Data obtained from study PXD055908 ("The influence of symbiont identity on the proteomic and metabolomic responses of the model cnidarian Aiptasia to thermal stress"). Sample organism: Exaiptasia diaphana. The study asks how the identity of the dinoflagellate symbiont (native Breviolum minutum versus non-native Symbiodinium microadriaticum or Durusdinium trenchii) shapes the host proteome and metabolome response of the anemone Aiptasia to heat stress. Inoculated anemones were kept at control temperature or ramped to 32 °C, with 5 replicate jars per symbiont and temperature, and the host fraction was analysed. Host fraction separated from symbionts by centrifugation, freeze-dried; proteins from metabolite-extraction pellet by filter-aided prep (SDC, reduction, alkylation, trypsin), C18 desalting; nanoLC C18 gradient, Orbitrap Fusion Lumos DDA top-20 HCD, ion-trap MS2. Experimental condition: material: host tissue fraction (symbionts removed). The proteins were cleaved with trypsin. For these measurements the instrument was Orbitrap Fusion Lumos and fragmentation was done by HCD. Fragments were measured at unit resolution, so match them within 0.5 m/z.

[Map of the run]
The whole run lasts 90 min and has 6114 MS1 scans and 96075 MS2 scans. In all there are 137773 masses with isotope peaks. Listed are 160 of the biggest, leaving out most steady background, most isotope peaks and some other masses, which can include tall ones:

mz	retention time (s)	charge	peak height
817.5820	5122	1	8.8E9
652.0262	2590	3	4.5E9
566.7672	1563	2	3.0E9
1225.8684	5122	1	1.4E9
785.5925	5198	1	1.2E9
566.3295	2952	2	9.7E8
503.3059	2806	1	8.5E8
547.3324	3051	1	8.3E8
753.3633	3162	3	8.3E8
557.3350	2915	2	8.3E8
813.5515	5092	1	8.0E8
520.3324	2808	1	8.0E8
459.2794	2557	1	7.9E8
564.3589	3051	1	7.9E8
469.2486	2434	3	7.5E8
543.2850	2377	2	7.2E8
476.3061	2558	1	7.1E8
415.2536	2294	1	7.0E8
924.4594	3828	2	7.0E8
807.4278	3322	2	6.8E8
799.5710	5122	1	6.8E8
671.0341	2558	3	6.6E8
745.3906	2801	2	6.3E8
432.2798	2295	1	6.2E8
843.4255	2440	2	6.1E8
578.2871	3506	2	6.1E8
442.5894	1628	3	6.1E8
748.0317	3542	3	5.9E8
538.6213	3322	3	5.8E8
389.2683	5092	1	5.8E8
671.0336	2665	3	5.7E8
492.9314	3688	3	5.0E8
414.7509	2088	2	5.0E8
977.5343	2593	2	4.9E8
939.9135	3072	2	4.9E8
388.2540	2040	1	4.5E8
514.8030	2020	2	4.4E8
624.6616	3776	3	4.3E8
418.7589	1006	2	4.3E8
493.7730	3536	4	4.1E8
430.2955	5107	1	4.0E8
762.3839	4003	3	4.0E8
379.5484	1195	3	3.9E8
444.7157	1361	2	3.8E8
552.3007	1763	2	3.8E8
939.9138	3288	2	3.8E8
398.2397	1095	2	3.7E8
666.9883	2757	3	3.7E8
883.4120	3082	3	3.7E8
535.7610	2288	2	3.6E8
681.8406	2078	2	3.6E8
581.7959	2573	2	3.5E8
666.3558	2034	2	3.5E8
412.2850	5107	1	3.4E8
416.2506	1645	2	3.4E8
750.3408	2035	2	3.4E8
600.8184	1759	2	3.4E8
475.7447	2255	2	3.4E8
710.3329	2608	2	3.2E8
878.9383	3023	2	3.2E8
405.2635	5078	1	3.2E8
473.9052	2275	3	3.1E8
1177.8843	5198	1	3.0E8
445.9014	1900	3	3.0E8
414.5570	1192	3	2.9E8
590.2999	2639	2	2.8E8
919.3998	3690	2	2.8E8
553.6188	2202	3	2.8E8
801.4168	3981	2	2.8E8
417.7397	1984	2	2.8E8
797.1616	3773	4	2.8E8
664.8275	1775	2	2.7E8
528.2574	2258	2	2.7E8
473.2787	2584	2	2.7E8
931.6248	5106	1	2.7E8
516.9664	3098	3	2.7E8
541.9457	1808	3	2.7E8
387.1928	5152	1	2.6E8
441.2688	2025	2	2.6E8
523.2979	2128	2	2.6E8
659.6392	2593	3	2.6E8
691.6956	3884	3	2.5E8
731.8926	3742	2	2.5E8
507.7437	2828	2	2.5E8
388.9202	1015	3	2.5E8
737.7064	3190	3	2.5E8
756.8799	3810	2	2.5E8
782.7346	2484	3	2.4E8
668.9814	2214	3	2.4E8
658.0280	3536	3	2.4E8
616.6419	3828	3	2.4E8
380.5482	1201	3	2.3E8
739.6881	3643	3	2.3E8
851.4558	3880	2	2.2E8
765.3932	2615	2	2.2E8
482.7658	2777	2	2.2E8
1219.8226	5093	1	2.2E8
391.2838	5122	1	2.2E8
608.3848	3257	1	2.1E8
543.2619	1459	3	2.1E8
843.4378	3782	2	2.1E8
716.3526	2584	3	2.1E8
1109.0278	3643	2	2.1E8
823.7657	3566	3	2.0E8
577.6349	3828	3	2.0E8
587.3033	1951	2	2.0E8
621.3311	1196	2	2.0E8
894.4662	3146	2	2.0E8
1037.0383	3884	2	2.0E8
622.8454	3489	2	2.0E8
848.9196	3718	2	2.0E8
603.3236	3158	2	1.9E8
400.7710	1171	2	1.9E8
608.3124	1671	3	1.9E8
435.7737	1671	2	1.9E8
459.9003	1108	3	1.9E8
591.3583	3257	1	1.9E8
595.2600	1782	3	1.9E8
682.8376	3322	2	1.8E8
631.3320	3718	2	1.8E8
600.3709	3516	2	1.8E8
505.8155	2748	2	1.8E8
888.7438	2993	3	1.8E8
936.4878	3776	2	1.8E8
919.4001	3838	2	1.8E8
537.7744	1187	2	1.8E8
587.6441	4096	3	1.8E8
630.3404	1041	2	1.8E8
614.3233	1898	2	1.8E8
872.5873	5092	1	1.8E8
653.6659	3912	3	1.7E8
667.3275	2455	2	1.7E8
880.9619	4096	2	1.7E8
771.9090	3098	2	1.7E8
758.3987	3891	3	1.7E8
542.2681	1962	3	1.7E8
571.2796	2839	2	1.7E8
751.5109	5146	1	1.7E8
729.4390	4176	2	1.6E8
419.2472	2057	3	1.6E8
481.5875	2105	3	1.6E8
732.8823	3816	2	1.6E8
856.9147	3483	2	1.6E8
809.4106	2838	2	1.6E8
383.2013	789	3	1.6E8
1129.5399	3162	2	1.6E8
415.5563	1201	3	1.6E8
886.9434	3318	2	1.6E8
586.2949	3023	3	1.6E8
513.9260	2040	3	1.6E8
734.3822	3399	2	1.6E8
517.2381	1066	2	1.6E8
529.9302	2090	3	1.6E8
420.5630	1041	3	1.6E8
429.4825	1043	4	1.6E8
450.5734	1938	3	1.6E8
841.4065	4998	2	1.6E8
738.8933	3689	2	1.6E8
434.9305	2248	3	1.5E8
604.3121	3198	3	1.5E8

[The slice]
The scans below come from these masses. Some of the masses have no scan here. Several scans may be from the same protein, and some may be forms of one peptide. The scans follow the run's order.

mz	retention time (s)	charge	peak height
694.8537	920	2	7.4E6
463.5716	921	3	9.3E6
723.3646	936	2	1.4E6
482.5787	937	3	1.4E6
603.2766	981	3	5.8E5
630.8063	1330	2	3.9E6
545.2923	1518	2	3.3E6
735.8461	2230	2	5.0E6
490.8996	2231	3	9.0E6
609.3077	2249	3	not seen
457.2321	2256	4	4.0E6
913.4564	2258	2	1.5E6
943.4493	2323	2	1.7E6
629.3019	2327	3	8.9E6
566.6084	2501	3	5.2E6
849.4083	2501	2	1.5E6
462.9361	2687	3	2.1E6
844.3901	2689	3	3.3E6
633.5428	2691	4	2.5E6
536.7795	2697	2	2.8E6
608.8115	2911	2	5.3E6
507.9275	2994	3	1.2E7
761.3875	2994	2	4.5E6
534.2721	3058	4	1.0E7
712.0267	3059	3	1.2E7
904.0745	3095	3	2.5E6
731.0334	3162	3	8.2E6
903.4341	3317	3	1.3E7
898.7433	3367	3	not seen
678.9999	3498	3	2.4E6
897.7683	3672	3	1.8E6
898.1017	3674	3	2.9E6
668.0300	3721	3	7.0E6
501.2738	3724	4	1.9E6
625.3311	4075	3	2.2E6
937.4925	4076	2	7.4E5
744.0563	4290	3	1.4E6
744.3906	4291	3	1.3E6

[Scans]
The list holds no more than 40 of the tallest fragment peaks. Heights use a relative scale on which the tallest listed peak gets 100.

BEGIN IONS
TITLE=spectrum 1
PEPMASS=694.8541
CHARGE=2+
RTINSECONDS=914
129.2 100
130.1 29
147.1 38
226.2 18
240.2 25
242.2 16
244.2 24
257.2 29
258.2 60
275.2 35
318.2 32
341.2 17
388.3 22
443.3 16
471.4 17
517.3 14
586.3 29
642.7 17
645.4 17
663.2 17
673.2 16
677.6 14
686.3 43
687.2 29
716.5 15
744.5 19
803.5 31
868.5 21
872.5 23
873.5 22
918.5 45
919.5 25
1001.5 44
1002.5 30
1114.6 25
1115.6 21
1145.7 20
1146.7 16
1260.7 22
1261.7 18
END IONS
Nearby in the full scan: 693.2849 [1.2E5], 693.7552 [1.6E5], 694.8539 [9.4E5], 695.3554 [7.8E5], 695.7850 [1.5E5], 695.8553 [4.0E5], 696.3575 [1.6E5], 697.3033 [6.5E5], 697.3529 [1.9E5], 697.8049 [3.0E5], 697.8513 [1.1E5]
Peak annotations: 147.1 [y1]; 275.2 [y2]; 388.3 [y3]; 517.3 [y4]; 645.4 [y5]; 716.5 [y6]; 803.5 [y7]; 918.5 [y8]; 1145.7 [y10]; 1260.7 [y11]; 244.2 [b2]; 471.4 [b4]; 586.3 [b5]; 744.5 [b7]; 872.5 [b8]; 1001.5 [b9]; 1114.6 [b10]; 129.2 [y1-H2O]; 257.2 [y2-H2O]; 258.2 [y2-NH3]; 226.2 [b2-H2O]; 341.2 [b3-NH3]; 443.3 [a4]; 686.3 [precursor-H2O²⁺]; 919.5 [y8+i]; 1002.5 [b9+i]; 1115.6 [b10+i]; 1146.7 [y10+i]; 1261.7 [y11+i]
Sequence: KDNLDSAQEIQK
Estimated confidence: 0.99
Protein: Spectrin alpha chain (A0A913XIN2)

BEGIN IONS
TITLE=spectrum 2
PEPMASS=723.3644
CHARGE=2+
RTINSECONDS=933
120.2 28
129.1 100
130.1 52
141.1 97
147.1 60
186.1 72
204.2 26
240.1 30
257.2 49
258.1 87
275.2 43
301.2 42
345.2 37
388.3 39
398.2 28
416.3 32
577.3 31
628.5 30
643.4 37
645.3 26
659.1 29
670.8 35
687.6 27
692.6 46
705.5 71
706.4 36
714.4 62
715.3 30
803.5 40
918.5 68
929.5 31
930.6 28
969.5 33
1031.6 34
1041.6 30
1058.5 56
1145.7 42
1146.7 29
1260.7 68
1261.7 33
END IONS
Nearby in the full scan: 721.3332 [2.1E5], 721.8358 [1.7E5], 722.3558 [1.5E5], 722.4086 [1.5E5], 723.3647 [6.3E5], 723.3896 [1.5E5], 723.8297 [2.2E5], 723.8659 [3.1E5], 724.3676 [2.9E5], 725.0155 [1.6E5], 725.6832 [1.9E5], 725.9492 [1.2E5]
Against scan 1, this peptide measures about 57.02 Da heavier. Shared peaks include that scan's y1, y2, y3, y5, y7, y8, y10 and y11. Shifted by that mass: scan 1's b2 to 301.2, b5 to 643.4, b8 to 929.5, b9 to 1058.5.
Peak annotations: 147.1 [y1]; 275.2 [y2]; 388.3 [y3]; 645.3 [y5]; 803.5 [y7]; 918.5 [y8]; 1031.6 [y9]; 1145.7 [y10]; 1260.7 [y11]; 186.1 [b1]; 301.2 [b2]; 643.4 [b5]; 929.5 [b8]; 1058.5 [b9]; 129.1 [y1-H2O]; 257.2 [y2-H2O]; 398.2 [b3-NH3]; 714.4 [precursor-H2O²⁺]; 1146.7 [y10+i]; 1261.7 [y11+i]
Sequence: (+57.02)-KDNLDSAQEIQK
Estimated confidence: 0.85
Protein: Spectrin alpha chain (A0A913XIN2)

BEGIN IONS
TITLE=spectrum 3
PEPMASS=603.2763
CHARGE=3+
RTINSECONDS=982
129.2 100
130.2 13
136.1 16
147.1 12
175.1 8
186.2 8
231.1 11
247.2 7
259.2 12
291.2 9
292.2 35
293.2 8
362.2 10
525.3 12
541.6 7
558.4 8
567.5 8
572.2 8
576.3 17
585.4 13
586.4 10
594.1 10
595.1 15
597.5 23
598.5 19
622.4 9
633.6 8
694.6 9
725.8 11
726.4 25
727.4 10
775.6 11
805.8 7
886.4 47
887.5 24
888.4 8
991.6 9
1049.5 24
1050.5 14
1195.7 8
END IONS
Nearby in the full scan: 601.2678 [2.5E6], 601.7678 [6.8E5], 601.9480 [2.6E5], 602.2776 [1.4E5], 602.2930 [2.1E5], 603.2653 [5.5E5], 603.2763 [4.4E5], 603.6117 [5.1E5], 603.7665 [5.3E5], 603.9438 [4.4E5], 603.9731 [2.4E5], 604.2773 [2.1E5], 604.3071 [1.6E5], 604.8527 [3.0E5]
Peak annotations: 147.1 [y1]; 247.2 [y4²⁺]; 622.4 [y5]; 576.3 [y9²⁺]; 633.6 [y10²⁺]; 725.8 [y12²⁺]; 775.6 [y13²⁺]; 259.2 [b2]; 594.1 [b10²⁺]; 129.2 [y1-H2O]; 525.3 [b5-H2O]; 231.1 [a2]; 597.5 [precursor-H2O³⁺]; 136.1 [imm(Y)]
Sequence: EEVGKDYEHVEAM(+15.99)QK
Estimated confidence: 0.99
Protein: Spectrin alpha chain (A0A913XIN2)

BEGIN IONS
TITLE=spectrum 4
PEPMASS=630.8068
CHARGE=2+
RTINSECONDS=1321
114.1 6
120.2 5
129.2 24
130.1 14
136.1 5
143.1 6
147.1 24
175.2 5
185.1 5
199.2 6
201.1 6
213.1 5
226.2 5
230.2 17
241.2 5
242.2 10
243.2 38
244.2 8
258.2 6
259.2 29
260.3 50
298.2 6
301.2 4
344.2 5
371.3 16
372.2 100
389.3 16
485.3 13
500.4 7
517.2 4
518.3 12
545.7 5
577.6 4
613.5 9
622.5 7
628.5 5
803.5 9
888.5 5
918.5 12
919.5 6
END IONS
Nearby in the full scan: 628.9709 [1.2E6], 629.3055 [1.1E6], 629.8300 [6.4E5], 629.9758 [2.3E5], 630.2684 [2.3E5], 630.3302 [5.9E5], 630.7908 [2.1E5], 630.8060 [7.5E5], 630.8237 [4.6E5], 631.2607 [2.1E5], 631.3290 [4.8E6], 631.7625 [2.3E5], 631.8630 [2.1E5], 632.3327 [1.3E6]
Relative to scan 1, this peptide measures about 128.09 Da lighter. Recurring here: scan 1's y1, y7 and y8.
Peak annotations: 147.1 [y1]; 803.5 [y7]; 918.5 [y8]; 230.2 [b2]; 129.2 [y1-H2O]; 258.2 [y2-NH3]; 371.3 [y3-NH3]; 500.4 [y4-NH3]; 628.5 [y5-NH3]; 213.1 [b2-NH3]; 919.5 [y8+i]
Sequence: DNLDSAQEIQK
Estimated confidence: 0.99
Protein: Spectrin alpha chain (A0A913XIN2)

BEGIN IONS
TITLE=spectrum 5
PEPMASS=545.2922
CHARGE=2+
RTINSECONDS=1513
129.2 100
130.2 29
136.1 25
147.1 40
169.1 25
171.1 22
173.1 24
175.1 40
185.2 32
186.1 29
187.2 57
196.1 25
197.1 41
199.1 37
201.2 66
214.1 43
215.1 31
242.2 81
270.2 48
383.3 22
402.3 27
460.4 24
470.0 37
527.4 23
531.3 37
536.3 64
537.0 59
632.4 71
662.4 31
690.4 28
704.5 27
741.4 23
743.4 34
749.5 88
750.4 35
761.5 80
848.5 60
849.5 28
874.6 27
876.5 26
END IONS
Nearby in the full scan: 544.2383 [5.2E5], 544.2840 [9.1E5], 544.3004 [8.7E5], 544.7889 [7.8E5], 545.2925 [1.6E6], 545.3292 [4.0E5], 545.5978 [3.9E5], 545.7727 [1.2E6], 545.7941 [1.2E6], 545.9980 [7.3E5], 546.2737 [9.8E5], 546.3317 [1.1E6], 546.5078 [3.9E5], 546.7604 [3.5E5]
Peak annotations: 147.1 [y1]; 460.4 [y4]; 662.4 [y6]; 749.5 [y7]; 848.5 [y8]; 242.2 [b2]; 129.2 [y1-H2O]; 741.4 [b7-H2O]; 214.1 [a2]; 536.3 [precursor-H2O²⁺]; 750.4 [y7+i]; 849.5 [y8+i]
Sequence: QLVSSDELAK
Estimated confidence: 0.98
Protein: Spectrin alpha chain (A0A913XIN2)

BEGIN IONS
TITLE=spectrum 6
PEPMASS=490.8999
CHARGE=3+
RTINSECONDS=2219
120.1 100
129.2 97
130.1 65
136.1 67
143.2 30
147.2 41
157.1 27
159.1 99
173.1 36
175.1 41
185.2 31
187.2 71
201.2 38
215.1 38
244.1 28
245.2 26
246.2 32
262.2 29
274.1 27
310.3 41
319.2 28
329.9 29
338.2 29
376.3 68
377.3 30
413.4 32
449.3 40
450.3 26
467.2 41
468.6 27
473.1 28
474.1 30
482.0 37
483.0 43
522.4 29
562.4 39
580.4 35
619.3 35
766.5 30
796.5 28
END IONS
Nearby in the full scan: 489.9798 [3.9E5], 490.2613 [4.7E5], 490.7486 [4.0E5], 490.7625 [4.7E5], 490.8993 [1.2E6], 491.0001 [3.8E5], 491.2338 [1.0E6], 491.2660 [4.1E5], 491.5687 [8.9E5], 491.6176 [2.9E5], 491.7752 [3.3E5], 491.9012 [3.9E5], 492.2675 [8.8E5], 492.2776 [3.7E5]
Peak annotations: 147.2 [y1]; 262.2 [y2]; 376.3 [y3]; 201.2 [b2]; 338.2 [b3]; 467.2 [b4]; 580.4 [b5]; 796.5 [b7]; 129.2 [y1-H2O]; 244.1 [y2-H2O]; 449.3 [b4-H2O]; 562.4 [b5-H2O]; 173.1 [a2]; 310.3 [a3]; 159.1 [imm(W)]
Sequence: EAHELESWINDK
Estimated confidence: 0.99
Protein: Spectrin alpha chain (A0A913XIN2)

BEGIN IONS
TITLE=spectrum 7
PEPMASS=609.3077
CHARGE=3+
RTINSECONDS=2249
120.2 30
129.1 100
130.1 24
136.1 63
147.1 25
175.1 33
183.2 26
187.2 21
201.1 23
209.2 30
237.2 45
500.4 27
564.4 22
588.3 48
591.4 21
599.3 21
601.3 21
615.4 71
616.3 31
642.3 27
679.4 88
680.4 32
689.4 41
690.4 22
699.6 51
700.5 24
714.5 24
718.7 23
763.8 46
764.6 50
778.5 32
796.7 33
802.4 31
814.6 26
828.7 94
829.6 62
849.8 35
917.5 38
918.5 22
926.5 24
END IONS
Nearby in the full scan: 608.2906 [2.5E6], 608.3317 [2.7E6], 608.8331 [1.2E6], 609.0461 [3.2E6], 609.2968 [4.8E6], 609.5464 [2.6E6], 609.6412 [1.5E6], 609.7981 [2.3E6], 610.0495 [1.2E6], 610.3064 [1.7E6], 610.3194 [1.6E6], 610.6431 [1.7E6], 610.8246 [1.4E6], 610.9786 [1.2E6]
Peak annotations: 175.1 [y1]; 588.3 [y5]; 689.4 [y6]; 802.4 [y7]; 917.5 [y8]; 718.7 [y12²⁺]; 849.8 [y14²⁺]; 120.2 [imm(F)]; 690.4 [y6+i]; 918.5 [y8+i]
Sequence: KFDDFQKDLTANEVR
Estimated confidence: 0.99
Protein: Spectrin alpha chain (A0A913XIN2)

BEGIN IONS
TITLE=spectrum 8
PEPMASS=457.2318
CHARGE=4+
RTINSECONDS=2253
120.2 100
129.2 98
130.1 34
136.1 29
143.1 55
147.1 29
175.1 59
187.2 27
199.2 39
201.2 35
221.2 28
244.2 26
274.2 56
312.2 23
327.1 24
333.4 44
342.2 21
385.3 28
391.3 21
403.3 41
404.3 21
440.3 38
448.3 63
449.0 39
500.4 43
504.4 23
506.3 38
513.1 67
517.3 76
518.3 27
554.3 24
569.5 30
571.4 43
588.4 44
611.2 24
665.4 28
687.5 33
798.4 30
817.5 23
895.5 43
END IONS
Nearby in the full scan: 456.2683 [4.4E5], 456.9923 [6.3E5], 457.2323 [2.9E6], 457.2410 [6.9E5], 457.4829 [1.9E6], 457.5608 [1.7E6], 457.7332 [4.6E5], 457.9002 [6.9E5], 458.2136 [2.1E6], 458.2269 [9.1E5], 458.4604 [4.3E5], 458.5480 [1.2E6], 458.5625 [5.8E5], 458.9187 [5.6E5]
Peak annotations: 175.1 [y1]; 274.2 [y2]; 403.3 [y3]; 517.3 [y4]; 588.4 [y5]; 506.3 [b4]; 327.1 [b5²⁺]; 513.1 [b8²⁺]; 342.2 [b8³⁺]; 569.5 [b9²⁺]; 385.3 [y3-H2O]; 817.5 [b14-H2O²⁺]; 391.3 [b3 or b6²⁺]; 120.2 [imm(F)]; 518.3 [y4+i]
Sequence: KFDDFQKDLTANEVR
Estimated confidence: 0.99
Protein: Spectrin alpha chain (A0A913XIN2)

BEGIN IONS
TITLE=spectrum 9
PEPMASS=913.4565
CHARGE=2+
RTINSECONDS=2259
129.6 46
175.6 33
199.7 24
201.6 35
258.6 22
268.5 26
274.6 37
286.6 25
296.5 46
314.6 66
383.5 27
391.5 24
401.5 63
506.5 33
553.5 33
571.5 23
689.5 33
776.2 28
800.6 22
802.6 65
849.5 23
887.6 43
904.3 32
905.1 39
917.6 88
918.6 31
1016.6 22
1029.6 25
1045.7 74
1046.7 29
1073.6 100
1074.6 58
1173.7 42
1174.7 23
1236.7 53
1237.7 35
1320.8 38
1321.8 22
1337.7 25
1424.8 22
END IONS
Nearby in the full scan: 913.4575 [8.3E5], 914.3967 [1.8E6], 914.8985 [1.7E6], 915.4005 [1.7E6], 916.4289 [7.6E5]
Same neutral mass as scan 7, at another charge and at about the same time. The peaks in common include scan 7's y6, y7, y8 and y14²⁺.
Peak annotations: 689.5 [y6]; 802.6 [y7]; 917.6 [y8]; 1045.7 [y9]; 1173.7 [y10]; 1320.8 [y11]; 776.2 [y13²⁺]; 849.5 [y14²⁺]; 391.5 [b3]; 506.5 [b4]; 571.5 [y5-NH3]; 904.3 [precursor-H2O²⁺]; 918.6 [y8+i]; 1046.7 [y9+i]; 1174.7 [y10+i]; 1321.8 [y11+i]
Sequence: KFDDFQKDLTANEVR
Estimated confidence: 0.99
Protein: Spectrin alpha chain (A0A913XIN2)

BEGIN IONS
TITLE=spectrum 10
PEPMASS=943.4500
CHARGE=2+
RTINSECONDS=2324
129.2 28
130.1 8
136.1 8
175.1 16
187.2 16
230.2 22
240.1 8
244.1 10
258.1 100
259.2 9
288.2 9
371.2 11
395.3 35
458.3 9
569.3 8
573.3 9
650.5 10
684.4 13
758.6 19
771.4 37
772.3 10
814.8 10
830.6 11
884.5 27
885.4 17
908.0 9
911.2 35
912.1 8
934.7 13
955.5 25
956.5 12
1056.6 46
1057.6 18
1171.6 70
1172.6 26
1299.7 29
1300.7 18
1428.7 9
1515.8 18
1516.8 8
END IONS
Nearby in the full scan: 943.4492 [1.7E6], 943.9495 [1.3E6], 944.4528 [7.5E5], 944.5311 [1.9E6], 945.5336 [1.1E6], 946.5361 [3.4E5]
Peak annotations: 175.1 [y1]; 395.3 [y3]; 684.4 [y6]; 771.4 [y7]; 884.5 [y8]; 955.5 [y9]; 1056.6 [y10]; 1171.6 [y11]; 1299.7 [y12]; 650.5 [y12²⁺]; 1428.7 [y13]; 1515.8 [y14]; 758.6 [y14²⁺]; 814.8 [y15²⁺]; 908.0 [y16²⁺]; 258.1 [b2]; 371.2 [b3]; 458.3 [b4]; 830.6 [b7]; 240.1 [b2-H2O]; 569.3 [b5-H2O]; 230.2 [a2]; 934.7 [precursor-H2O²⁺]; 136.1 [imm(Y)]; 772.3 [y7+i]; 885.4 [y8+i]; 956.5 [y9+i]; 1057.6 [y10+i]; 1172.6 [y11+i]; 1300.7 [y12+i]; 1516.8 [y14+i]
Sequence: AWISEKDTALSSSDYGR
Estimated confidence: 0.99
Protein: Spectrin alpha chain (A0A913XIN2)

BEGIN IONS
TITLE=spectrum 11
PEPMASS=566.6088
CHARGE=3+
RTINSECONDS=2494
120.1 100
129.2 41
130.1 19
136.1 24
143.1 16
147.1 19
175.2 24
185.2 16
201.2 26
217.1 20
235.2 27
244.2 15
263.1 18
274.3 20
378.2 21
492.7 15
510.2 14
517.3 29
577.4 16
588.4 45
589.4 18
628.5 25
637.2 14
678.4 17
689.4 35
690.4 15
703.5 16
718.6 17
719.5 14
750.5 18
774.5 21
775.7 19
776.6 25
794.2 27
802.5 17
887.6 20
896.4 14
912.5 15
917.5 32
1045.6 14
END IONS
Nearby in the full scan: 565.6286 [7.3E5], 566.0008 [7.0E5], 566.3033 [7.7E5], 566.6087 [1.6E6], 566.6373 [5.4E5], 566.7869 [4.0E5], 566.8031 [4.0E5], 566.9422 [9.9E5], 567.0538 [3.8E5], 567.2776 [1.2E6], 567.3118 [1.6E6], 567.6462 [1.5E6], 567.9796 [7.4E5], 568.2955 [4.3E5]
Compared with scan 8, the neutral mass is about 128.09 Da lighter. Recurring here: that scan's y1, y2, y4 and y5. Shifted by that mass: scan 8's b4 to 378.2 (b3 here).
Peak annotations: 175.2 [y1]; 274.3 [y2]; 517.3 [y4]; 588.4 [y5]; 689.4 [y6]; 802.5 [y7]; 917.5 [y8]; 1045.6 [y9]; 718.6 [y12²⁺]; 263.1 [b2]; 378.2 [b3]; 896.4 [b7]; 235.2 [a2]; 120.1 [imm(F)]; 589.4 [y5+i]; 690.4 [y6+i]
Sequence: FDDFQKDLTANEVR
Estimated confidence: 0.99
Protein: Spectrin alpha chain (A0A913XIN2)

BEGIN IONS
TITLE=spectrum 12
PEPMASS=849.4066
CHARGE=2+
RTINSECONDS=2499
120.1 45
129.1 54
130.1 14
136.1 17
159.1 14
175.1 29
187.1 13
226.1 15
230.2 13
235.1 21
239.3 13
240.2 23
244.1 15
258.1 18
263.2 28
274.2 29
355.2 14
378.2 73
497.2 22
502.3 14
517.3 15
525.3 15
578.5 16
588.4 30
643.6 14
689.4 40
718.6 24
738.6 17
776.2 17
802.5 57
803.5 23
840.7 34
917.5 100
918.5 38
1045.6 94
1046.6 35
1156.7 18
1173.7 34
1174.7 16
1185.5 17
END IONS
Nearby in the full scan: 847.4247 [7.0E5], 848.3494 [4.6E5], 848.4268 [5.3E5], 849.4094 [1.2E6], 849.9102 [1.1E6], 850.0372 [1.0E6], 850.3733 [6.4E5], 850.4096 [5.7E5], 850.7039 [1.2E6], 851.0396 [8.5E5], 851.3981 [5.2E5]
The same neutral mass as scan 11, in a different charge state and at about the same time. The peaks in common include scan 11's y2, y4, y5, y6, y7, y8, y9 and y12²⁺.
Peak annotations: 175.1 [y1]; 274.2 [y2]; 517.3 [y4]; 588.4 [y5]; 689.4 [y6]; 802.5 [y7]; 917.5 [y8]; 1045.6 [y9]; 1173.7 [y10]; 718.6 [y12²⁺]; 776.2 [y13²⁺]; 263.2 [b2]; 378.2 [b3]; 525.3 [b4]; 1156.7 [y10-NH3]; 578.5 [y10-H2O²⁺]; 235.1 [a2]; 497.2 [a4]; 840.7 [precursor-H2O²⁺]; 803.5 [y7+i]; 918.5 [y8+i]; 1046.6 [y9+i]; 1174.7 [y10+i]
Sequence: FDDFQKDLTANEVR
Estimated confidence: 0.99
Protein: Spectrin alpha chain (A0A913XIN2)

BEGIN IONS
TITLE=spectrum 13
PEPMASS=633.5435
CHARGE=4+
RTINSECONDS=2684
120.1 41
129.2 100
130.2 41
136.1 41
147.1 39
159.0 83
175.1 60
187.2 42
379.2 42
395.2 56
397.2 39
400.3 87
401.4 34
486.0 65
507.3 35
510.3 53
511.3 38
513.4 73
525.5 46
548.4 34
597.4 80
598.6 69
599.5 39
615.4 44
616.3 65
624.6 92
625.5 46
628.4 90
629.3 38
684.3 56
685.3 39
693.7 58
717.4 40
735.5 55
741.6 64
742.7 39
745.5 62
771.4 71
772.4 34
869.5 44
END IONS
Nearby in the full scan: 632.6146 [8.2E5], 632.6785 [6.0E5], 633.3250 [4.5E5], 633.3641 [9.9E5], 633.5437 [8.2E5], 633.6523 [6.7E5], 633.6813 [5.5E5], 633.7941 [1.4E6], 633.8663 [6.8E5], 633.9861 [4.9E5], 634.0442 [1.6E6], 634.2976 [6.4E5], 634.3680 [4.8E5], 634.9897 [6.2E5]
Against scan 10, this peptide measures about 645.26 Da heavier. Shared peaks include scan 10's y1, y3, y6 and y7.
Peak annotations: 175.1 [y1]; 395.2 [y3]; 510.3 [y4]; 597.4 [y5]; 684.3 [y6]; 771.4 [y7]; 187.2 [b2]; 717.4 [b7]; 136.1 [imm(Y)]; 772.4 [y7+i]
Sequence: DADDTKAWISEKDTALSSSDYGR
Estimated confidence: 0.90
Protein: Spectrin alpha chain (A0A913XIN2)

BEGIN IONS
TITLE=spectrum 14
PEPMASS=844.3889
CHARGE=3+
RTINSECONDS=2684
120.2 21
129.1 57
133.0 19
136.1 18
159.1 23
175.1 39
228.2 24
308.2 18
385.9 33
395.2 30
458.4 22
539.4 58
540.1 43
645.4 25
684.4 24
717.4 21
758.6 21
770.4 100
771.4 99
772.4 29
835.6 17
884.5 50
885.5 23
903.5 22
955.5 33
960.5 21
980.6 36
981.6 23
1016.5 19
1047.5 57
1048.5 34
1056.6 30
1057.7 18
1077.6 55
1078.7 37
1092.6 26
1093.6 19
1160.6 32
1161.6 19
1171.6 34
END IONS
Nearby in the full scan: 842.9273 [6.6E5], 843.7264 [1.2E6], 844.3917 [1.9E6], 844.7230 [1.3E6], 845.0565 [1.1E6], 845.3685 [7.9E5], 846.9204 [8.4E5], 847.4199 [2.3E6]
The same neutral mass as scan 13, at another charge and at about the same time. Recurring here: scan 13's b7, y1, y3, y6 and y7.
Peak annotations: 175.1 [y1]; 395.2 [y3]; 684.4 [y6]; 771.4 [y7]; 884.5 [y8]; 955.5 [y9]; 1056.6 [y10]; 1171.6 [y11]; 758.6 [y14²⁺]; 717.4 [b7]; 903.5 [b8]; 1016.5 [b9]; 136.1 [imm(Y)]; 159.1 [imm(W)]; 772.4 [y7+i]; 1057.7 [y10+i]
Sequence: DADDTKAWISEKDTALSSSDYGR
Estimated confidence: 0.99
Protein: Spectrin alpha chain (A0A913XIN2)

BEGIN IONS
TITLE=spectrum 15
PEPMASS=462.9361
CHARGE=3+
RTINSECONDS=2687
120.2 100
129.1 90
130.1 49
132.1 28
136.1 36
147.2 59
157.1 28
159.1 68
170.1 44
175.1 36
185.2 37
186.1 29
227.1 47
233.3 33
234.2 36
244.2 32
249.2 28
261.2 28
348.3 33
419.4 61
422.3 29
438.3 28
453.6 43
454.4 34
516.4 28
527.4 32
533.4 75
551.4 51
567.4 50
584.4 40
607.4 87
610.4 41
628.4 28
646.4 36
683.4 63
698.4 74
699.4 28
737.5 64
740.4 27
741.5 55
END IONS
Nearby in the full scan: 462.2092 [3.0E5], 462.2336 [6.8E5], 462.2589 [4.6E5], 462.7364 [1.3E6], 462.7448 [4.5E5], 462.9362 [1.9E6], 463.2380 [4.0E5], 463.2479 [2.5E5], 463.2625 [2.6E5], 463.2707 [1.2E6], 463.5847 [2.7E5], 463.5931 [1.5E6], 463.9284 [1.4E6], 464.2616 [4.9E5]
Peak annotations: 147.2 [y1]; 261.2 [y2]; 348.3 [y3]; 419.4 [y4]; 533.4 [y5]; 646.4 [y6]; 527.4 [b5]; 741.5 [b7]; 129.1 [y1-H2O]; 516.4 [y5-NH3]; 628.4 [b6 or y6-H2O]
Sequence: KGDILTLLNASNK
Estimated confidence: 0.99
Protein: Spectrin alpha chain (A0A913XIN2)

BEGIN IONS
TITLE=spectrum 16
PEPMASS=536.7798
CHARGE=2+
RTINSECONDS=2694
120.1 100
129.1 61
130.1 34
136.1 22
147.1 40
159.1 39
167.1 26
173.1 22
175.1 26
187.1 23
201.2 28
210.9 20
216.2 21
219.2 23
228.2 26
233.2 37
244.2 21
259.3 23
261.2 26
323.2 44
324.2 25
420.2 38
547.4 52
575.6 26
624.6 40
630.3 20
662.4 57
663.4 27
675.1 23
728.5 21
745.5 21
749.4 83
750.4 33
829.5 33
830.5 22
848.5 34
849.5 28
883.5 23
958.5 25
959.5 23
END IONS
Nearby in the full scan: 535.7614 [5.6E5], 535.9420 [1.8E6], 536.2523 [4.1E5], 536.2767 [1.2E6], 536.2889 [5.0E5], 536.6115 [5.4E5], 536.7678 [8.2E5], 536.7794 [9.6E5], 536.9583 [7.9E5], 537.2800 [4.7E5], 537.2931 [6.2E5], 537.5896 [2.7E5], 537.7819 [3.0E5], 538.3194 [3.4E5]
Compared with scan 5, the neutral mass is about 17.02 Da lighter. Recurring here: scan 5's y1, y6, y7 and y8.
Peak annotations: 147.1 [y1]; 662.4 [y6]; 749.4 [y7]; 848.5 [y8]; 129.1 [y1-H2O]; 201.2 [y2-NH3]; 663.4 [y6+i]; 750.4 [y7+i]
Sequence: (-17.03)-QLVSSDELAK
Estimated confidence: 0.99
Protein: Spectrin alpha chain (A0A913XIN2)

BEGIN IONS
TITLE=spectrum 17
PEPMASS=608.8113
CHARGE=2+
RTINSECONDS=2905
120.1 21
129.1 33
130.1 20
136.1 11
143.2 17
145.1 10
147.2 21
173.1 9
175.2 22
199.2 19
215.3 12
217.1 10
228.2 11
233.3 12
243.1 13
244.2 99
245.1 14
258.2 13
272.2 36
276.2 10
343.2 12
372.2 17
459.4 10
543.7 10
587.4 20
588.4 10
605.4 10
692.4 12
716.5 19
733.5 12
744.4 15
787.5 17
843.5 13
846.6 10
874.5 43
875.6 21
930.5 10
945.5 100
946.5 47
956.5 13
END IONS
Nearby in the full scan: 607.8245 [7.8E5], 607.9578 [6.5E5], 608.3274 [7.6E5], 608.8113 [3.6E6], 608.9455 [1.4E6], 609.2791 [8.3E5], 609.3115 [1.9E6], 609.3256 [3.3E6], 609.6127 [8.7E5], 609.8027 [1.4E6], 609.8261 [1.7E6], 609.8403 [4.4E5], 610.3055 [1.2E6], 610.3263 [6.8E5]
Peak annotations: 175.2 [y1]; 587.4 [y5]; 716.5 [y6]; 787.5 [y7]; 874.5 [y8]; 945.5 [y9]; 173.1 [b1]; 272.2 [b2]; 343.2 [b3]; 145.1 [a1]; 244.2 [a2]; 588.4 [y5+i]; 875.6 [y8+i]; 946.5 [y9+i]
Sequence: (+57.02)-DVASAEALIDR
Estimated confidence: 0.70
Runners-up: D(+57.02)VASAEALIDR (0.20)
Protein: Spectrin alpha chain (A0A913XIN2)

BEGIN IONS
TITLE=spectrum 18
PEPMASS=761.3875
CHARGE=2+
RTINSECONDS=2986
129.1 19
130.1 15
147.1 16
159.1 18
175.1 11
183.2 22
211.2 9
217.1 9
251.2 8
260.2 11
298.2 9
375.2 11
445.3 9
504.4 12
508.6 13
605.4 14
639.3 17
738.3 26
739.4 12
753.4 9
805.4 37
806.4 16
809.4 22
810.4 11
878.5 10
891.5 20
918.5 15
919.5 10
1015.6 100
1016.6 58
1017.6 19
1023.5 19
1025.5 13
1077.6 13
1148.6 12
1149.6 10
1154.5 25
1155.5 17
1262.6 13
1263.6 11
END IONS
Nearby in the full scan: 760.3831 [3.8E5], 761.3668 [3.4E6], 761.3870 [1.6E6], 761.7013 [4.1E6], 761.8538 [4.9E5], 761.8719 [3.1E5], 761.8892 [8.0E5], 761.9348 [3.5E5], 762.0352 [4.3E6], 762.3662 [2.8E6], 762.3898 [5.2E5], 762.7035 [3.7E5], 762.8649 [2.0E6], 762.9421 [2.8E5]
Peak annotations: 147.1 [y1]; 260.2 [y2]; 445.3 [y4]; 891.5 [b7]; 1077.6 [b8]; 1148.6 [b9]; 1262.6 [b10]; 129.1 [a1 or y1-H2O]; 159.1 [imm(W)]; 1149.6 [b9+i]; 1263.6 [b10+i]
Sequence: RYELEEAWANLK
Estimated confidence: 0.90
Protein: Spectrin alpha chain (A0A913XIN2)

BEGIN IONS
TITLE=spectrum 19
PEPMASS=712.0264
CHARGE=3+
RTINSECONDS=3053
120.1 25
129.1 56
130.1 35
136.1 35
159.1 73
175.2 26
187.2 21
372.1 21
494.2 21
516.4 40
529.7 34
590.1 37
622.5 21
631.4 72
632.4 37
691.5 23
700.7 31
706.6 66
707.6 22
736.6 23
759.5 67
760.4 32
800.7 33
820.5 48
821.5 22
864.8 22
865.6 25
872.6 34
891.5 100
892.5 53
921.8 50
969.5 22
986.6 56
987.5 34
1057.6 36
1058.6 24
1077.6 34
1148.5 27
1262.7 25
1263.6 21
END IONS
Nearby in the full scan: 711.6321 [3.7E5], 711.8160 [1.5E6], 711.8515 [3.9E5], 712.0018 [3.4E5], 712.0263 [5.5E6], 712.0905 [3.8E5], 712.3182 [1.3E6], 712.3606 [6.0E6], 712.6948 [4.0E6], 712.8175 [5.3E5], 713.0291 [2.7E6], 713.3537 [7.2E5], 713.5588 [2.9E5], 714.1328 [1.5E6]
Against scan 18, this peptide measures about 612.30 Da heavier. Recurring here: scan 18's b7, b8, b9 and b10. Moved by the same mass: scan 18's y1 to 759.5 (y7 here), y2 to 872.6 (y8 here), y4 to 1057.6 (y10 here).
Peak annotations: 175.2 [y1]; 516.4 [y5]; 631.4 [y6]; 759.5 [y7]; 872.6 [y8]; 986.6 [y9]; 494.2 [y9²⁺]; 1057.6 [y10]; 529.7 [y10²⁺]; 622.5 [y11²⁺]; 691.5 [b5]; 820.5 [b6]; 891.5 [b7]; 1077.6 [b8]; 1148.5 [b9]; 1262.7 [b10]; 969.5 [y9-NH3]; 129.1 [a1]; 136.1 [imm(Y)]; 159.1 [imm(W)]; 632.4 [y6+i]; 760.4 [y7+i]; 821.5 [b6+i]; 892.5 [b7+i]; 987.5 [y9+i]; 1058.6 [y10+i]; 1263.6 [b10+i]
Sequence: RYELEEAWANLKDQAAAR
Estimated confidence: 0.99
Protein: Spectrin alpha chain (A0A913XIN2)

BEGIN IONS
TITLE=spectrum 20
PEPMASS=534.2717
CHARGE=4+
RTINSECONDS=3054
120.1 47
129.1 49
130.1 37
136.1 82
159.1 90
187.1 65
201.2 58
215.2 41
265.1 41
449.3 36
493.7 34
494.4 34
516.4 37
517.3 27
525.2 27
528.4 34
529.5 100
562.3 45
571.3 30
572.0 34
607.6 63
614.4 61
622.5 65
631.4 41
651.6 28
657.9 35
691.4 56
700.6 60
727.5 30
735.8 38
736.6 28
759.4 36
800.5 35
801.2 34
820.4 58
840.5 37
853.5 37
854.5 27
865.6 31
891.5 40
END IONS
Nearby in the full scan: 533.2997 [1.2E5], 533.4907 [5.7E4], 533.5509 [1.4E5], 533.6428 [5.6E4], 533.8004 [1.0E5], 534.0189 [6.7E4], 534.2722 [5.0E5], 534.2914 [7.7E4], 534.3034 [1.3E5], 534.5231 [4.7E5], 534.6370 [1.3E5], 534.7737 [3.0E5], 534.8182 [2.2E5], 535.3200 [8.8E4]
Same neutral mass as scan 19, at another charge and at about the same time. The peaks in common include scan 19's b6, b7, y5, y6, y7, y9²⁺, y10²⁺ and y11²⁺.
Peak annotations: 516.4 [y5]; 631.4 [y6]; 759.4 [y7]; 493.7 [y9²⁺]; 529.5 [y10²⁺]; 622.5 [y11²⁺]; 657.9 [y12²⁺]; 525.2 [y14³⁺]; 449.3 [b3]; 562.3 [b4]; 691.4 [b5]; 820.4 [b6]; 891.5 [b7]; 129.1 [a1]; 136.1 [imm(Y)]; 159.1 [imm(W)]
Sequence: RYELEEAWANLKDQAAAR
Estimated confidence: 0.99
Protein: Spectrin alpha chain (A0A913XIN2)

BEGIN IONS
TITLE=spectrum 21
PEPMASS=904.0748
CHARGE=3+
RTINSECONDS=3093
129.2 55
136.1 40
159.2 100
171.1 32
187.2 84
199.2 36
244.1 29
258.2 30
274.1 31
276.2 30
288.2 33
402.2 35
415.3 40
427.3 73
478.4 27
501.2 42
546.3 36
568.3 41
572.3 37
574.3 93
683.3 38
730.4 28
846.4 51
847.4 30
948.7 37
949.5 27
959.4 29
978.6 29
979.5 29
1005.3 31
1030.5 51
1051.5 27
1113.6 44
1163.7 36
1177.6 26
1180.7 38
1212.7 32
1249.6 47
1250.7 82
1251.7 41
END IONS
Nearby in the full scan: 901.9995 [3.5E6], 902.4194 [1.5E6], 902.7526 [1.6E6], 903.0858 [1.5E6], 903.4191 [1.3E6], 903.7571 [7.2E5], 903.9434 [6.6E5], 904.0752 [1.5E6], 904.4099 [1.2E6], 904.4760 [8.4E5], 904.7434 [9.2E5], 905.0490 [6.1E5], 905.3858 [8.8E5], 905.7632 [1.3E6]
Peak annotations: 276.2 [y2]; 568.3 [y4]; 683.3 [y5]; 846.4 [y6]; 959.4 [y7]; 1030.5 [y8]; 1177.6 [y9]; 948.7 [y15²⁺]; 1005.3 [y16²⁺]; 1163.7 [y19²⁺]; 187.2 [b2]; 288.2 [b3]; 129.2 [y1-H2O]; 159.2 [a2]; 136.1 [imm(Y)]; 847.4 [y6+i]
Sequence: SVTPTTDISDKEC(+57.02)VM(+15.99)ALYDYEEK
Estimated confidence: 0.99
Protein: Spectrin alpha chain (A0A913XIN2)

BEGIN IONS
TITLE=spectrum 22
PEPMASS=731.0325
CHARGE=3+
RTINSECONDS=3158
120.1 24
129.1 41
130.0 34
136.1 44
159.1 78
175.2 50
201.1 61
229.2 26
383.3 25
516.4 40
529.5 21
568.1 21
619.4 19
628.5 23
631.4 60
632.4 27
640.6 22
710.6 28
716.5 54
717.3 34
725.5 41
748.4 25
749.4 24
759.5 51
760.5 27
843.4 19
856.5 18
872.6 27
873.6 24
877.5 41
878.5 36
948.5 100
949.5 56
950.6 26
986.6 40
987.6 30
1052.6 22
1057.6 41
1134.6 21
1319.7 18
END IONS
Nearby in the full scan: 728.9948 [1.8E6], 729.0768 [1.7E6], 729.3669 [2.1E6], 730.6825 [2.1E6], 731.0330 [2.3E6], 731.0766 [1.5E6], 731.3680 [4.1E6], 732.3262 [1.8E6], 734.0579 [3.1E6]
Peak annotations: 175.2 [y1]; 516.4 [y5]; 631.4 [y6]; 759.5 [y7]; 872.6 [y8]; 986.6 [y9]; 1057.6 [y10]; 529.5 [y10²⁺]; 843.4 [y15²⁺]; 619.4 [b4]; 748.4 [b5]; 877.5 [b6]; 948.5 [b7]; 1134.6 [b8]; 568.1 [b8²⁺]; 1319.7 [b10]; 229.2 [y2-NH3]; 129.1 [a1]; 725.5 [precursor-H2O³⁺]; 136.1 [imm(Y)]; 159.1 [imm(W)]; 632.4 [y6+i]; 760.5 [y7+i]; 949.5 [b7+i]; 987.6 [y9+i]
Sequence: RYE(+57.02)LEEAWANLKDQAAAR
Estimated confidence: 0.30
Runners-up: (+57.02)-RYELEEAWANLKDQAAAR (0.25)
Protein: Spectrin alpha chain (A0A913XIN2), if the peptide is right

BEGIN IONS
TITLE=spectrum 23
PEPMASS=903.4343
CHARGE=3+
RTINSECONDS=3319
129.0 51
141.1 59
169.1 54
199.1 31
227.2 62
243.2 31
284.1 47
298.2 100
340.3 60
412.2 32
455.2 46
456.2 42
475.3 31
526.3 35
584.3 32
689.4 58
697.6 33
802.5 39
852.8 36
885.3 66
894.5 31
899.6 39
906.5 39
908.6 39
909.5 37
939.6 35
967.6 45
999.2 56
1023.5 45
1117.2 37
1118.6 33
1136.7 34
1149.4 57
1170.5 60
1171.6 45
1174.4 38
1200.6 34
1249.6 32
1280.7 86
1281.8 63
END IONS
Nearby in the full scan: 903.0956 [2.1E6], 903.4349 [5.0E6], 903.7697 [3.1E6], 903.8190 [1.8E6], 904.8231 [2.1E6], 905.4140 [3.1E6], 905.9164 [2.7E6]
Peak annotations: 340.3 [y5²⁺]; 1200.6 [y9]; 885.3 [y14²⁺]; 1149.4 [y19²⁺]; 169.1 [b2]; 298.2 [b3]; 526.3 [b5]; 939.6 [b9]; 141.1 [a2]
Sequence: APEIDSVVQQQQALDDKYDELM(+15.99)R via the M+1 peak
Estimated confidence: 0.60
Protein: Spectrin alpha chain (A0A913XIN2), if the peptide is right

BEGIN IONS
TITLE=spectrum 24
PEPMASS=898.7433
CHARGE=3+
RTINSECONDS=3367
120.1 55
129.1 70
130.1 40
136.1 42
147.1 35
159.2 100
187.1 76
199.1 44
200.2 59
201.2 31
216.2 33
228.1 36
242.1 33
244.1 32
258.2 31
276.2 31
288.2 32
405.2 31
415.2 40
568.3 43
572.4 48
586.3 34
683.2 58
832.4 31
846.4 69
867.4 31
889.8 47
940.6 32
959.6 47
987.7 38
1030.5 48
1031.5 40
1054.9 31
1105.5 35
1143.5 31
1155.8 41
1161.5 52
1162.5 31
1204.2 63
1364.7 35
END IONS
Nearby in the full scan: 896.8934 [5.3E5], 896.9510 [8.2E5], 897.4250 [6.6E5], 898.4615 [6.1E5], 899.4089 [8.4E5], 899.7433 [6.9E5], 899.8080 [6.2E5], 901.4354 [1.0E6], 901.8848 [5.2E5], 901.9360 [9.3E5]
Compared with scan 21, the neutral mass is about 15.99 Da lighter. Recurring here: scan 21's b2, b3, y2, y4, y5, y6, y7 and y8. Shifted by that mass, divided by the ion's charge: that scan's y9 to 1161.5, y15²⁺ to 940.6, y19²⁺ to 1155.8.
Peak annotations: 147.1 [y1]; 276.2 [y2]; 405.2 [y3]; 568.3 [y4]; 683.2 [y5]; 846.4 [y6]; 959.6 [y7]; 1030.5 [y8]; 1161.5 [y9]; 940.6 [y15²⁺]; 1155.8 [y19²⁺]; 1204.2 [y20²⁺]; 187.1 [b2]; 288.2 [b3]; 129.1 [y1-H2O]; 159.2 [a2]; 1054.9 [y17²⁺ or b19-H2O²⁺]; 136.1 [imm(Y)]; 1162.5 [y9+i]
Sequence: SVTPTTDISDKEC(+57.02)VMALYDYEEK
Estimated confidence: 0.99
Protein: Spectrin alpha chain (A0A913XIN2)

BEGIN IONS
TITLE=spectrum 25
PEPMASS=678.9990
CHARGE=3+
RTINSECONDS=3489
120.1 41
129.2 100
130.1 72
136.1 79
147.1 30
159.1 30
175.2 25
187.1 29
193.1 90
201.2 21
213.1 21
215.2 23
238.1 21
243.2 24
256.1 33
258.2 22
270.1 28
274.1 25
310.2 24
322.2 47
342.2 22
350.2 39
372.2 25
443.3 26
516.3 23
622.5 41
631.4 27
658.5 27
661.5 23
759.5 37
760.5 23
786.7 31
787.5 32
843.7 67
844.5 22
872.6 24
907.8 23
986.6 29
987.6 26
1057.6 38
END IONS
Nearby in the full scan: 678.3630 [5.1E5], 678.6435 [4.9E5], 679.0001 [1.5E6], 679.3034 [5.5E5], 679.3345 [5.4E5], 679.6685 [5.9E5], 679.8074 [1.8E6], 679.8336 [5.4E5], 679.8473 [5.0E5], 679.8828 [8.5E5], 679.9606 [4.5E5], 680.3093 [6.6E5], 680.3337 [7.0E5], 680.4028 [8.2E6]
Against scan 19, the neutral mass is about 99.08 Da lighter. Shared peaks include scan 19's y1, y5, y6, y7, y8, y9, y10 and y11²⁺.
Peak annotations: 175.2 [y1]; 516.3 [y5]; 631.4 [y6]; 759.5 [y7]; 872.6 [y8]; 986.6 [y9]; 1057.6 [y10]; 622.5 [y11²⁺]; 786.7 [y14²⁺]; 843.7 [y15²⁺]; 350.2 [b2]; 193.1 [a1]; 322.2 [a2]; 136.1 [imm(Y)]; 159.1 [imm(W)]
Sequence: (+57.02)-YELEEAWANLKDQAAAR
Estimated confidence: 0.70
Runners-up: YE(+57.02)LEEAWANLKDQAAAR (0.15)
Protein: Spectrin alpha chain (A0A913XIN2)

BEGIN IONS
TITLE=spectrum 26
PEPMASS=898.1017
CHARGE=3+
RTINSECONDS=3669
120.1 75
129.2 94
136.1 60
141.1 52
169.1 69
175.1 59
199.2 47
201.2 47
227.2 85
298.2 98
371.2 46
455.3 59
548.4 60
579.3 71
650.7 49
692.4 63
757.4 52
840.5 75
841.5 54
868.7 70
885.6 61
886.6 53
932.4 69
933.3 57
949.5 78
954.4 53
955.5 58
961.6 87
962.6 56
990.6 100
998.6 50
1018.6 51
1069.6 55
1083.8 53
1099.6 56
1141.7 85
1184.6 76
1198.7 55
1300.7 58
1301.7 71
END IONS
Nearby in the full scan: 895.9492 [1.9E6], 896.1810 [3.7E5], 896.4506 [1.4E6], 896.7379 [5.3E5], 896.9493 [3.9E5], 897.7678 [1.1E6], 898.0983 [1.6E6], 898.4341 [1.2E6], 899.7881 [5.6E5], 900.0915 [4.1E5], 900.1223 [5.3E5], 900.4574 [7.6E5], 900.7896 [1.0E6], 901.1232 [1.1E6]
Peak annotations: 175.1 [y1]; 548.4 [y4]; 954.4 [y7]; 1069.6 [y8]; 1184.6 [y9]; 990.6 [y16²⁺]; 1083.8 [y18²⁺]; 169.1 [b2]; 298.2 [b3]; 141.1 [a2]; 136.1 [imm(Y)]
Sequence: APEIDSVVQQQQALDDKYDELMR via the M+1 peak
Estimated confidence: 0.90
Protein: Spectrin alpha chain (A0A913XIN2)

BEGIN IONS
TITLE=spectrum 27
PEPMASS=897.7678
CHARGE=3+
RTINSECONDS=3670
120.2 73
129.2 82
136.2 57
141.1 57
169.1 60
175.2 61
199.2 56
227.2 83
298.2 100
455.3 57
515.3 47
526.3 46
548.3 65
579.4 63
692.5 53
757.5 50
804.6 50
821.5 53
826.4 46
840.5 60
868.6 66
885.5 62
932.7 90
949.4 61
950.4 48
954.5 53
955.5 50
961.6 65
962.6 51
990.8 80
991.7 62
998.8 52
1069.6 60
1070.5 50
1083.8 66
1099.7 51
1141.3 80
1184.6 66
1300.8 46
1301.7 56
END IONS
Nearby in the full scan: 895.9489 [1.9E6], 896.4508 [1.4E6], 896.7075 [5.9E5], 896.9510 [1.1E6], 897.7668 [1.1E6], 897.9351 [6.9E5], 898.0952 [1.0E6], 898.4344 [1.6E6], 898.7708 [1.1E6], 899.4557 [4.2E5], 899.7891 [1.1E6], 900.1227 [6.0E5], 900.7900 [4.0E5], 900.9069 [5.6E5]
Peak annotations: 175.2 [y1]; 548.3 [y4]; 826.4 [y6]; 954.5 [y7]; 1069.6 [y8]; 1184.6 [y9]; 990.8 [y16²⁺]; 1083.8 [y18²⁺]; 1141.3 [y19²⁺]; 169.1 [b2]; 298.2 [b3]; 526.3 [b5]; 141.1 [a2]; 136.2 [imm(Y)]; 1070.5 [y8+i]
Sequence: APEIDSVVQQQQALDDKYDELMR
Estimated confidence: 0.99
Protein: Spectrin alpha chain (A0A913XIN2)

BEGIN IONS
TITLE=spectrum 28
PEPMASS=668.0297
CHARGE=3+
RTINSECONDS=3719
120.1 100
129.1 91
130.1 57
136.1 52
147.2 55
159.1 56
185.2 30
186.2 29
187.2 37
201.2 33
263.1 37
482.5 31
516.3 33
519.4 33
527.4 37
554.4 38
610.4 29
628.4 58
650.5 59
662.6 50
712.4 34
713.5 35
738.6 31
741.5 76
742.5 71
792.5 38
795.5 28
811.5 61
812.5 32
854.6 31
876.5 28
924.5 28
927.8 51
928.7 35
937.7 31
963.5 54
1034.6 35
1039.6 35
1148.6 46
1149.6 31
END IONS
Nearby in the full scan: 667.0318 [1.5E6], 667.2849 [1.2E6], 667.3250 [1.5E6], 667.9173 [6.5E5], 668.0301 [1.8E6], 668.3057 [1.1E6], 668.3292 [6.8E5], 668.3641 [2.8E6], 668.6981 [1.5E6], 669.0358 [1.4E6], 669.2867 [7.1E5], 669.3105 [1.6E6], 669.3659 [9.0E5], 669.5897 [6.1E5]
Against scan 15, the neutral mass is about 615.28 Da heavier. The peaks in common include that scan's b5, b7 and y1. Moved by the same mass: scan 15's y2 to 876.5 (y6 here), y3 to 963.5 (y7 here), y4 to 1034.6 (y8 here), y5 to 1148.6 (y9 here).
Peak annotations: 147.2 [y1]; 519.4 [y3]; 876.5 [y6]; 963.5 [y7]; 482.5 [y7²⁺]; 1034.6 [y8]; 1148.6 [y9]; 738.6 [y12²⁺]; 937.7 [y16²⁺]; 527.4 [b5]; 628.4 [b6]; 741.5 [b7]; 854.6 [b8]; 1039.6 [b10]; 129.1 [y1-H2O]; 610.4 [b6-H2O]; 159.1 [imm(W)]; 1149.6 [y9+i]
Sequence: KGDILTLLNASNKDWWK
Estimated confidence: 0.99
Protein: Spectrin alpha chain (A0A913XIN2)

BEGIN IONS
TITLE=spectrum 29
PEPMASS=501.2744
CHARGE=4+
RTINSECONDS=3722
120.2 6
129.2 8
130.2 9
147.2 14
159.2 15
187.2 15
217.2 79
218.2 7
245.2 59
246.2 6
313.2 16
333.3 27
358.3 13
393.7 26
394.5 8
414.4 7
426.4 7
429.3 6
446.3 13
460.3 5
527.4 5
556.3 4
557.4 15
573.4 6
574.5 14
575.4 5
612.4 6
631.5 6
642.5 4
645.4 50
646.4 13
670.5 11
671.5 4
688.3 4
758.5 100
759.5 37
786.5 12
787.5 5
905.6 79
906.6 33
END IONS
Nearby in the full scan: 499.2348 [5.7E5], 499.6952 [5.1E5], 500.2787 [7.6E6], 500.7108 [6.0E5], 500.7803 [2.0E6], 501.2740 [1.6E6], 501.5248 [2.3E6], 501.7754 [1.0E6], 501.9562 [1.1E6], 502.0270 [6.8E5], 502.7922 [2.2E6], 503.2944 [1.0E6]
Peak annotations: 147.2 [y1]; 333.3 [y2]; 631.5 [y10²⁺]; 688.3 [y11²⁺]; 414.4 [b4]; 527.4 [b5]; 557.4 [b15³⁺]; 129.2 [y1-H2O]; 130.2 [y1-NH3]; 159.2 [imm(W)]
Sequence: KGDILTLLNASNKDWWK
Estimated confidence: 0.90
Protein: Spectrin alpha chain (A0A913XIN2)

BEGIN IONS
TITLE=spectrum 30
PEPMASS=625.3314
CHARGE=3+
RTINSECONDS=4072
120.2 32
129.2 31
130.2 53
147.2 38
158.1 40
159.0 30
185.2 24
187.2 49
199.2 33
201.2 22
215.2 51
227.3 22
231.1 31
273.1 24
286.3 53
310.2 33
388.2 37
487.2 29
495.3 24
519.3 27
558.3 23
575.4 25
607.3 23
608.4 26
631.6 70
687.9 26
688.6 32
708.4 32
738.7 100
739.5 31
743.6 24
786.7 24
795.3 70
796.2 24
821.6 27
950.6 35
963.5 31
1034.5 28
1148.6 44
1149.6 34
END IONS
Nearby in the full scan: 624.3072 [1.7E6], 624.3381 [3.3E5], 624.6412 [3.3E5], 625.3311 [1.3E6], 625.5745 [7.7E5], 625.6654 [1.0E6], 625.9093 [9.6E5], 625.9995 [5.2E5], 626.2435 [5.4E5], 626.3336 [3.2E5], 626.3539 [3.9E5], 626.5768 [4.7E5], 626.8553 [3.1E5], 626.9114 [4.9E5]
Relative to scan 28, the neutral mass is about 128.09 Da lighter. Shared peaks include that scan's y1, y3, y7, y8, y9 and y12²⁺.
Peak annotations: 147.2 [y1]; 519.3 [y3]; 963.5 [y7]; 1034.5 [y8]; 1148.6 [y9]; 631.6 [y10²⁺]; 687.9 [y11²⁺]; 738.7 [y12²⁺]; 795.3 [y13²⁺]; 286.3 [b3]; 129.2 [y1-H2O]; 130.2 [y1-NH3]; 1149.6 [y9+i]
Sequence: GDILTLLNASNKDWWK
Estimated confidence: 0.99
Protein: Spectrin alpha chain (A0A913XIN2)

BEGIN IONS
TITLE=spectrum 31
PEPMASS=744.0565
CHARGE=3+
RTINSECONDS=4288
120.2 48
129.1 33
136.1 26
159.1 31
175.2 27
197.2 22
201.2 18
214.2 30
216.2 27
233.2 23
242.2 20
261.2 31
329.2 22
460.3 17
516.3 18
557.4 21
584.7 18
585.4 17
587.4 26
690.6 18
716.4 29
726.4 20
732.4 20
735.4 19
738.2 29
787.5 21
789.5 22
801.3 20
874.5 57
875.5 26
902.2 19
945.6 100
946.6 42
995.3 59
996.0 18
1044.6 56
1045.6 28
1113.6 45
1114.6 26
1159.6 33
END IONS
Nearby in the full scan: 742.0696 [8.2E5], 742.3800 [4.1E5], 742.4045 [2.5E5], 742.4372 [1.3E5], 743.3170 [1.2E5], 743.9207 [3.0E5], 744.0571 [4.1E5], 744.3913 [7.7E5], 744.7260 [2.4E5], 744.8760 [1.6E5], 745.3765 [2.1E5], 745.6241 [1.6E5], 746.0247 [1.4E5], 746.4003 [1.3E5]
Peak annotations: 175.2 [y1]; 516.3 [y4]; 587.4 [y5]; 716.4 [y6]; 787.5 [y7]; 874.5 [y8]; 1044.6 [y10]; 1159.6 [y11]; 801.3 [y15²⁺]; 902.2 [y17²⁺]; 995.3 [y19²⁺]; 242.2 [b2]; 214.2 [a2]; 945.6 [y18²⁺ or y9]; 738.2 [precursor-H2O³⁺]; 875.5 [y8+i]; 1045.6 [y10+i]
Sequence: QLVSSDELAKDVASAEALIDR
Estimated confidence: 0.99
Protein: Spectrin alpha chain (A0A913XIN2)

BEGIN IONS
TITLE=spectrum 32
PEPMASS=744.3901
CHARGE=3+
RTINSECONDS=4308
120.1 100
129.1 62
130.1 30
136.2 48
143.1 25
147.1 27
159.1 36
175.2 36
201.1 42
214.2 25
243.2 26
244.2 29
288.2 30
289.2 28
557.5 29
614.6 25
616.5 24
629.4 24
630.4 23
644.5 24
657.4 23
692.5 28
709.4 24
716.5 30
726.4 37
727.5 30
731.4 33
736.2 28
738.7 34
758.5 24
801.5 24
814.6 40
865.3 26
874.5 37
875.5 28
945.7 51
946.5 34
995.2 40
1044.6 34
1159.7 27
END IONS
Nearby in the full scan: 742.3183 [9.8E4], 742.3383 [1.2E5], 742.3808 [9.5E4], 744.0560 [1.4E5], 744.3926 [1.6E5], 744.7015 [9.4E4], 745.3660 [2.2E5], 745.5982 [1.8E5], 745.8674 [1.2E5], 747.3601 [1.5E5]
Peak annotations: 175.2 [y1]; 716.5 [y6]; 874.5 [y8]; 1044.6 [y10]; 1159.7 [y11]; 644.5 [y12²⁺]; 995.2 [y19²⁺]; 214.2 [a2]; 731.4 [a7]; 945.7 [y18²⁺ or y9]
Sequence: QLVSSDELAKDVASAEALIDR via the M+1 peak
Estimated confidence: 0.98
Protein: Spectrin alpha chain (A0A913XIN2)

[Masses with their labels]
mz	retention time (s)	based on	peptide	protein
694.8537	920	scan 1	KDNLDSAQEIQK	Spectrin alpha chain (A0A913XIN2)
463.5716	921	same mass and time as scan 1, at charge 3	KDNLDSAQEIQK	Spectrin alpha chain (A0A913XIN2)
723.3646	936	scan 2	(+57.02)-KDNLDSAQEIQK	Spectrin alpha chain (A0A913XIN2)
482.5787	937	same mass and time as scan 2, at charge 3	(+57.02)-KDNLDSAQEIQK	Spectrin alpha chain (A0A913XIN2)
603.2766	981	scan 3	EEVGKDYEHVEAM(+15.99)QK	Spectrin alpha chain (A0A913XIN2)
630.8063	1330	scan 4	DNLDSAQEIQK	Spectrin alpha chain (A0A913XIN2)
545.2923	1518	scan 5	QLVSSDELAK	Spectrin alpha chain (A0A913XIN2)
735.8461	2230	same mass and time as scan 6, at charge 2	EAHELESWINDK	Spectrin alpha chain (A0A913XIN2)
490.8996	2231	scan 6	EAHELESWINDK	Spectrin alpha chain (A0A913XIN2)
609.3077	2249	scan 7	KFDDFQKDLTANEVR	Spectrin alpha chain (A0A913XIN2)
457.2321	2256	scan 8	KFDDFQKDLTANEVR	Spectrin alpha chain (A0A913XIN2)
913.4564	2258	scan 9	KFDDFQKDLTANEVR	Spectrin alpha chain (A0A913XIN2)
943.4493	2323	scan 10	AWISEKDTALSSSDYGR	Spectrin alpha chain (A0A913XIN2)
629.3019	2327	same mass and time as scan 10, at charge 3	AWISEKDTALSSSDYGR	Spectrin alpha chain (A0A913XIN2)
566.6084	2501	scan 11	FDDFQKDLTANEVR	Spectrin alpha chain (A0A913XIN2)
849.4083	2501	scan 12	FDDFQKDLTANEVR	Spectrin alpha chain (A0A913XIN2)
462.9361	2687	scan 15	KGDILTLLNASNK	Spectrin alpha chain (A0A913XIN2)
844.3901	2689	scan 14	DADDTKAWISEKDTALSSSDYGR	Spectrin alpha chain (A0A913XIN2)
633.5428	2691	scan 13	DADDTKAWISEKDTALSSSDYGR	Spectrin alpha chain (A0A913XIN2)
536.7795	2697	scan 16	(-17.03)-QLVSSDELAK	Spectrin alpha chain (A0A913XIN2)
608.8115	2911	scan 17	(+57.02)-DVASAEALIDR (site uncertain)	Spectrin alpha chain (A0A913XIN2)
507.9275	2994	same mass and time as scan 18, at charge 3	RYELEEAWANLK	Spectrin alpha chain (A0A913XIN2)
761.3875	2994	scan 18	RYELEEAWANLK	Spectrin alpha chain (A0A913XIN2)
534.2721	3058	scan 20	RYELEEAWANLKDQAAAR	Spectrin alpha chain (A0A913XIN2)
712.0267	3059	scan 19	RYELEEAWANLKDQAAAR	Spectrin alpha chain (A0A913XIN2)
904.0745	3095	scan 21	SVTPTTDISDKEC(+57.02)VM(+15.99)ALYDYEEK	Spectrin alpha chain (A0A913XIN2)
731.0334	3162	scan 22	RYE(+57.02)LEEAWANLKDQAAAR (only a guess)	Spectrin alpha chain (A0A913XIN2), if the peptide is right
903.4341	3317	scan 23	APEIDSVVQQQQALDDKYDELM(+15.99)R via the M+1 peak (uncertain)	Spectrin alpha chain (A0A913XIN2), if the peptide is right
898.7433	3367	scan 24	SVTPTTDISDKEC(+57.02)VMALYDYEEK	Spectrin alpha chain (A0A913XIN2)
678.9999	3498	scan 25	(+57.02)-YELEEAWANLKDQAAAR (site uncertain)	Spectrin alpha chain (A0A913XIN2)
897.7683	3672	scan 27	APEIDSVVQQQQALDDKYDELMR	Spectrin alpha chain (A0A913XIN2)
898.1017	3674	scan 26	APEIDSVVQQQQALDDKYDELMR via the M+1 peak	Spectrin alpha chain (A0A913XIN2)
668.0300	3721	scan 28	KGDILTLLNASNKDWWK	Spectrin alpha chain (A0A913XIN2)
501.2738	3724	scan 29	KGDILTLLNASNKDWWK	Spectrin alpha chain (A0A913XIN2)
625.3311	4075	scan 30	GDILTLLNASNKDWWK	Spectrin alpha chain (A0A913XIN2)
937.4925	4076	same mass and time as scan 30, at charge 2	GDILTLLNASNKDWWK	Spectrin alpha chain (A0A913XIN2)
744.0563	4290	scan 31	QLVSSDELAKDVASAEALIDR	Spectrin alpha chain (A0A913XIN2)
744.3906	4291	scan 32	QLVSSDELAKDVASAEALIDR via the M+1 peak	Spectrin alpha chain (A0A913XIN2)

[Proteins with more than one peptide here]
- Scans 1, 2, 3, 4, 5, 6, 7, 8, 9, 10, 11, 12, 13, 14, 15, 16, 17, 18, 19, 20, 21, 24, 25, 26, 27, 28, 29, 30, 31 and 32: 19 peptides of Spectrin alpha chain (A0A913XIN2). These scans cover residues 961-983, 992-1008, 1039-1061, 1082-1093, 1100-1129, 1173-1184, 1188-1210, 1261-1278 and 1307-1327 of its 2413 residues. Scans 22 and 23 may belong here too.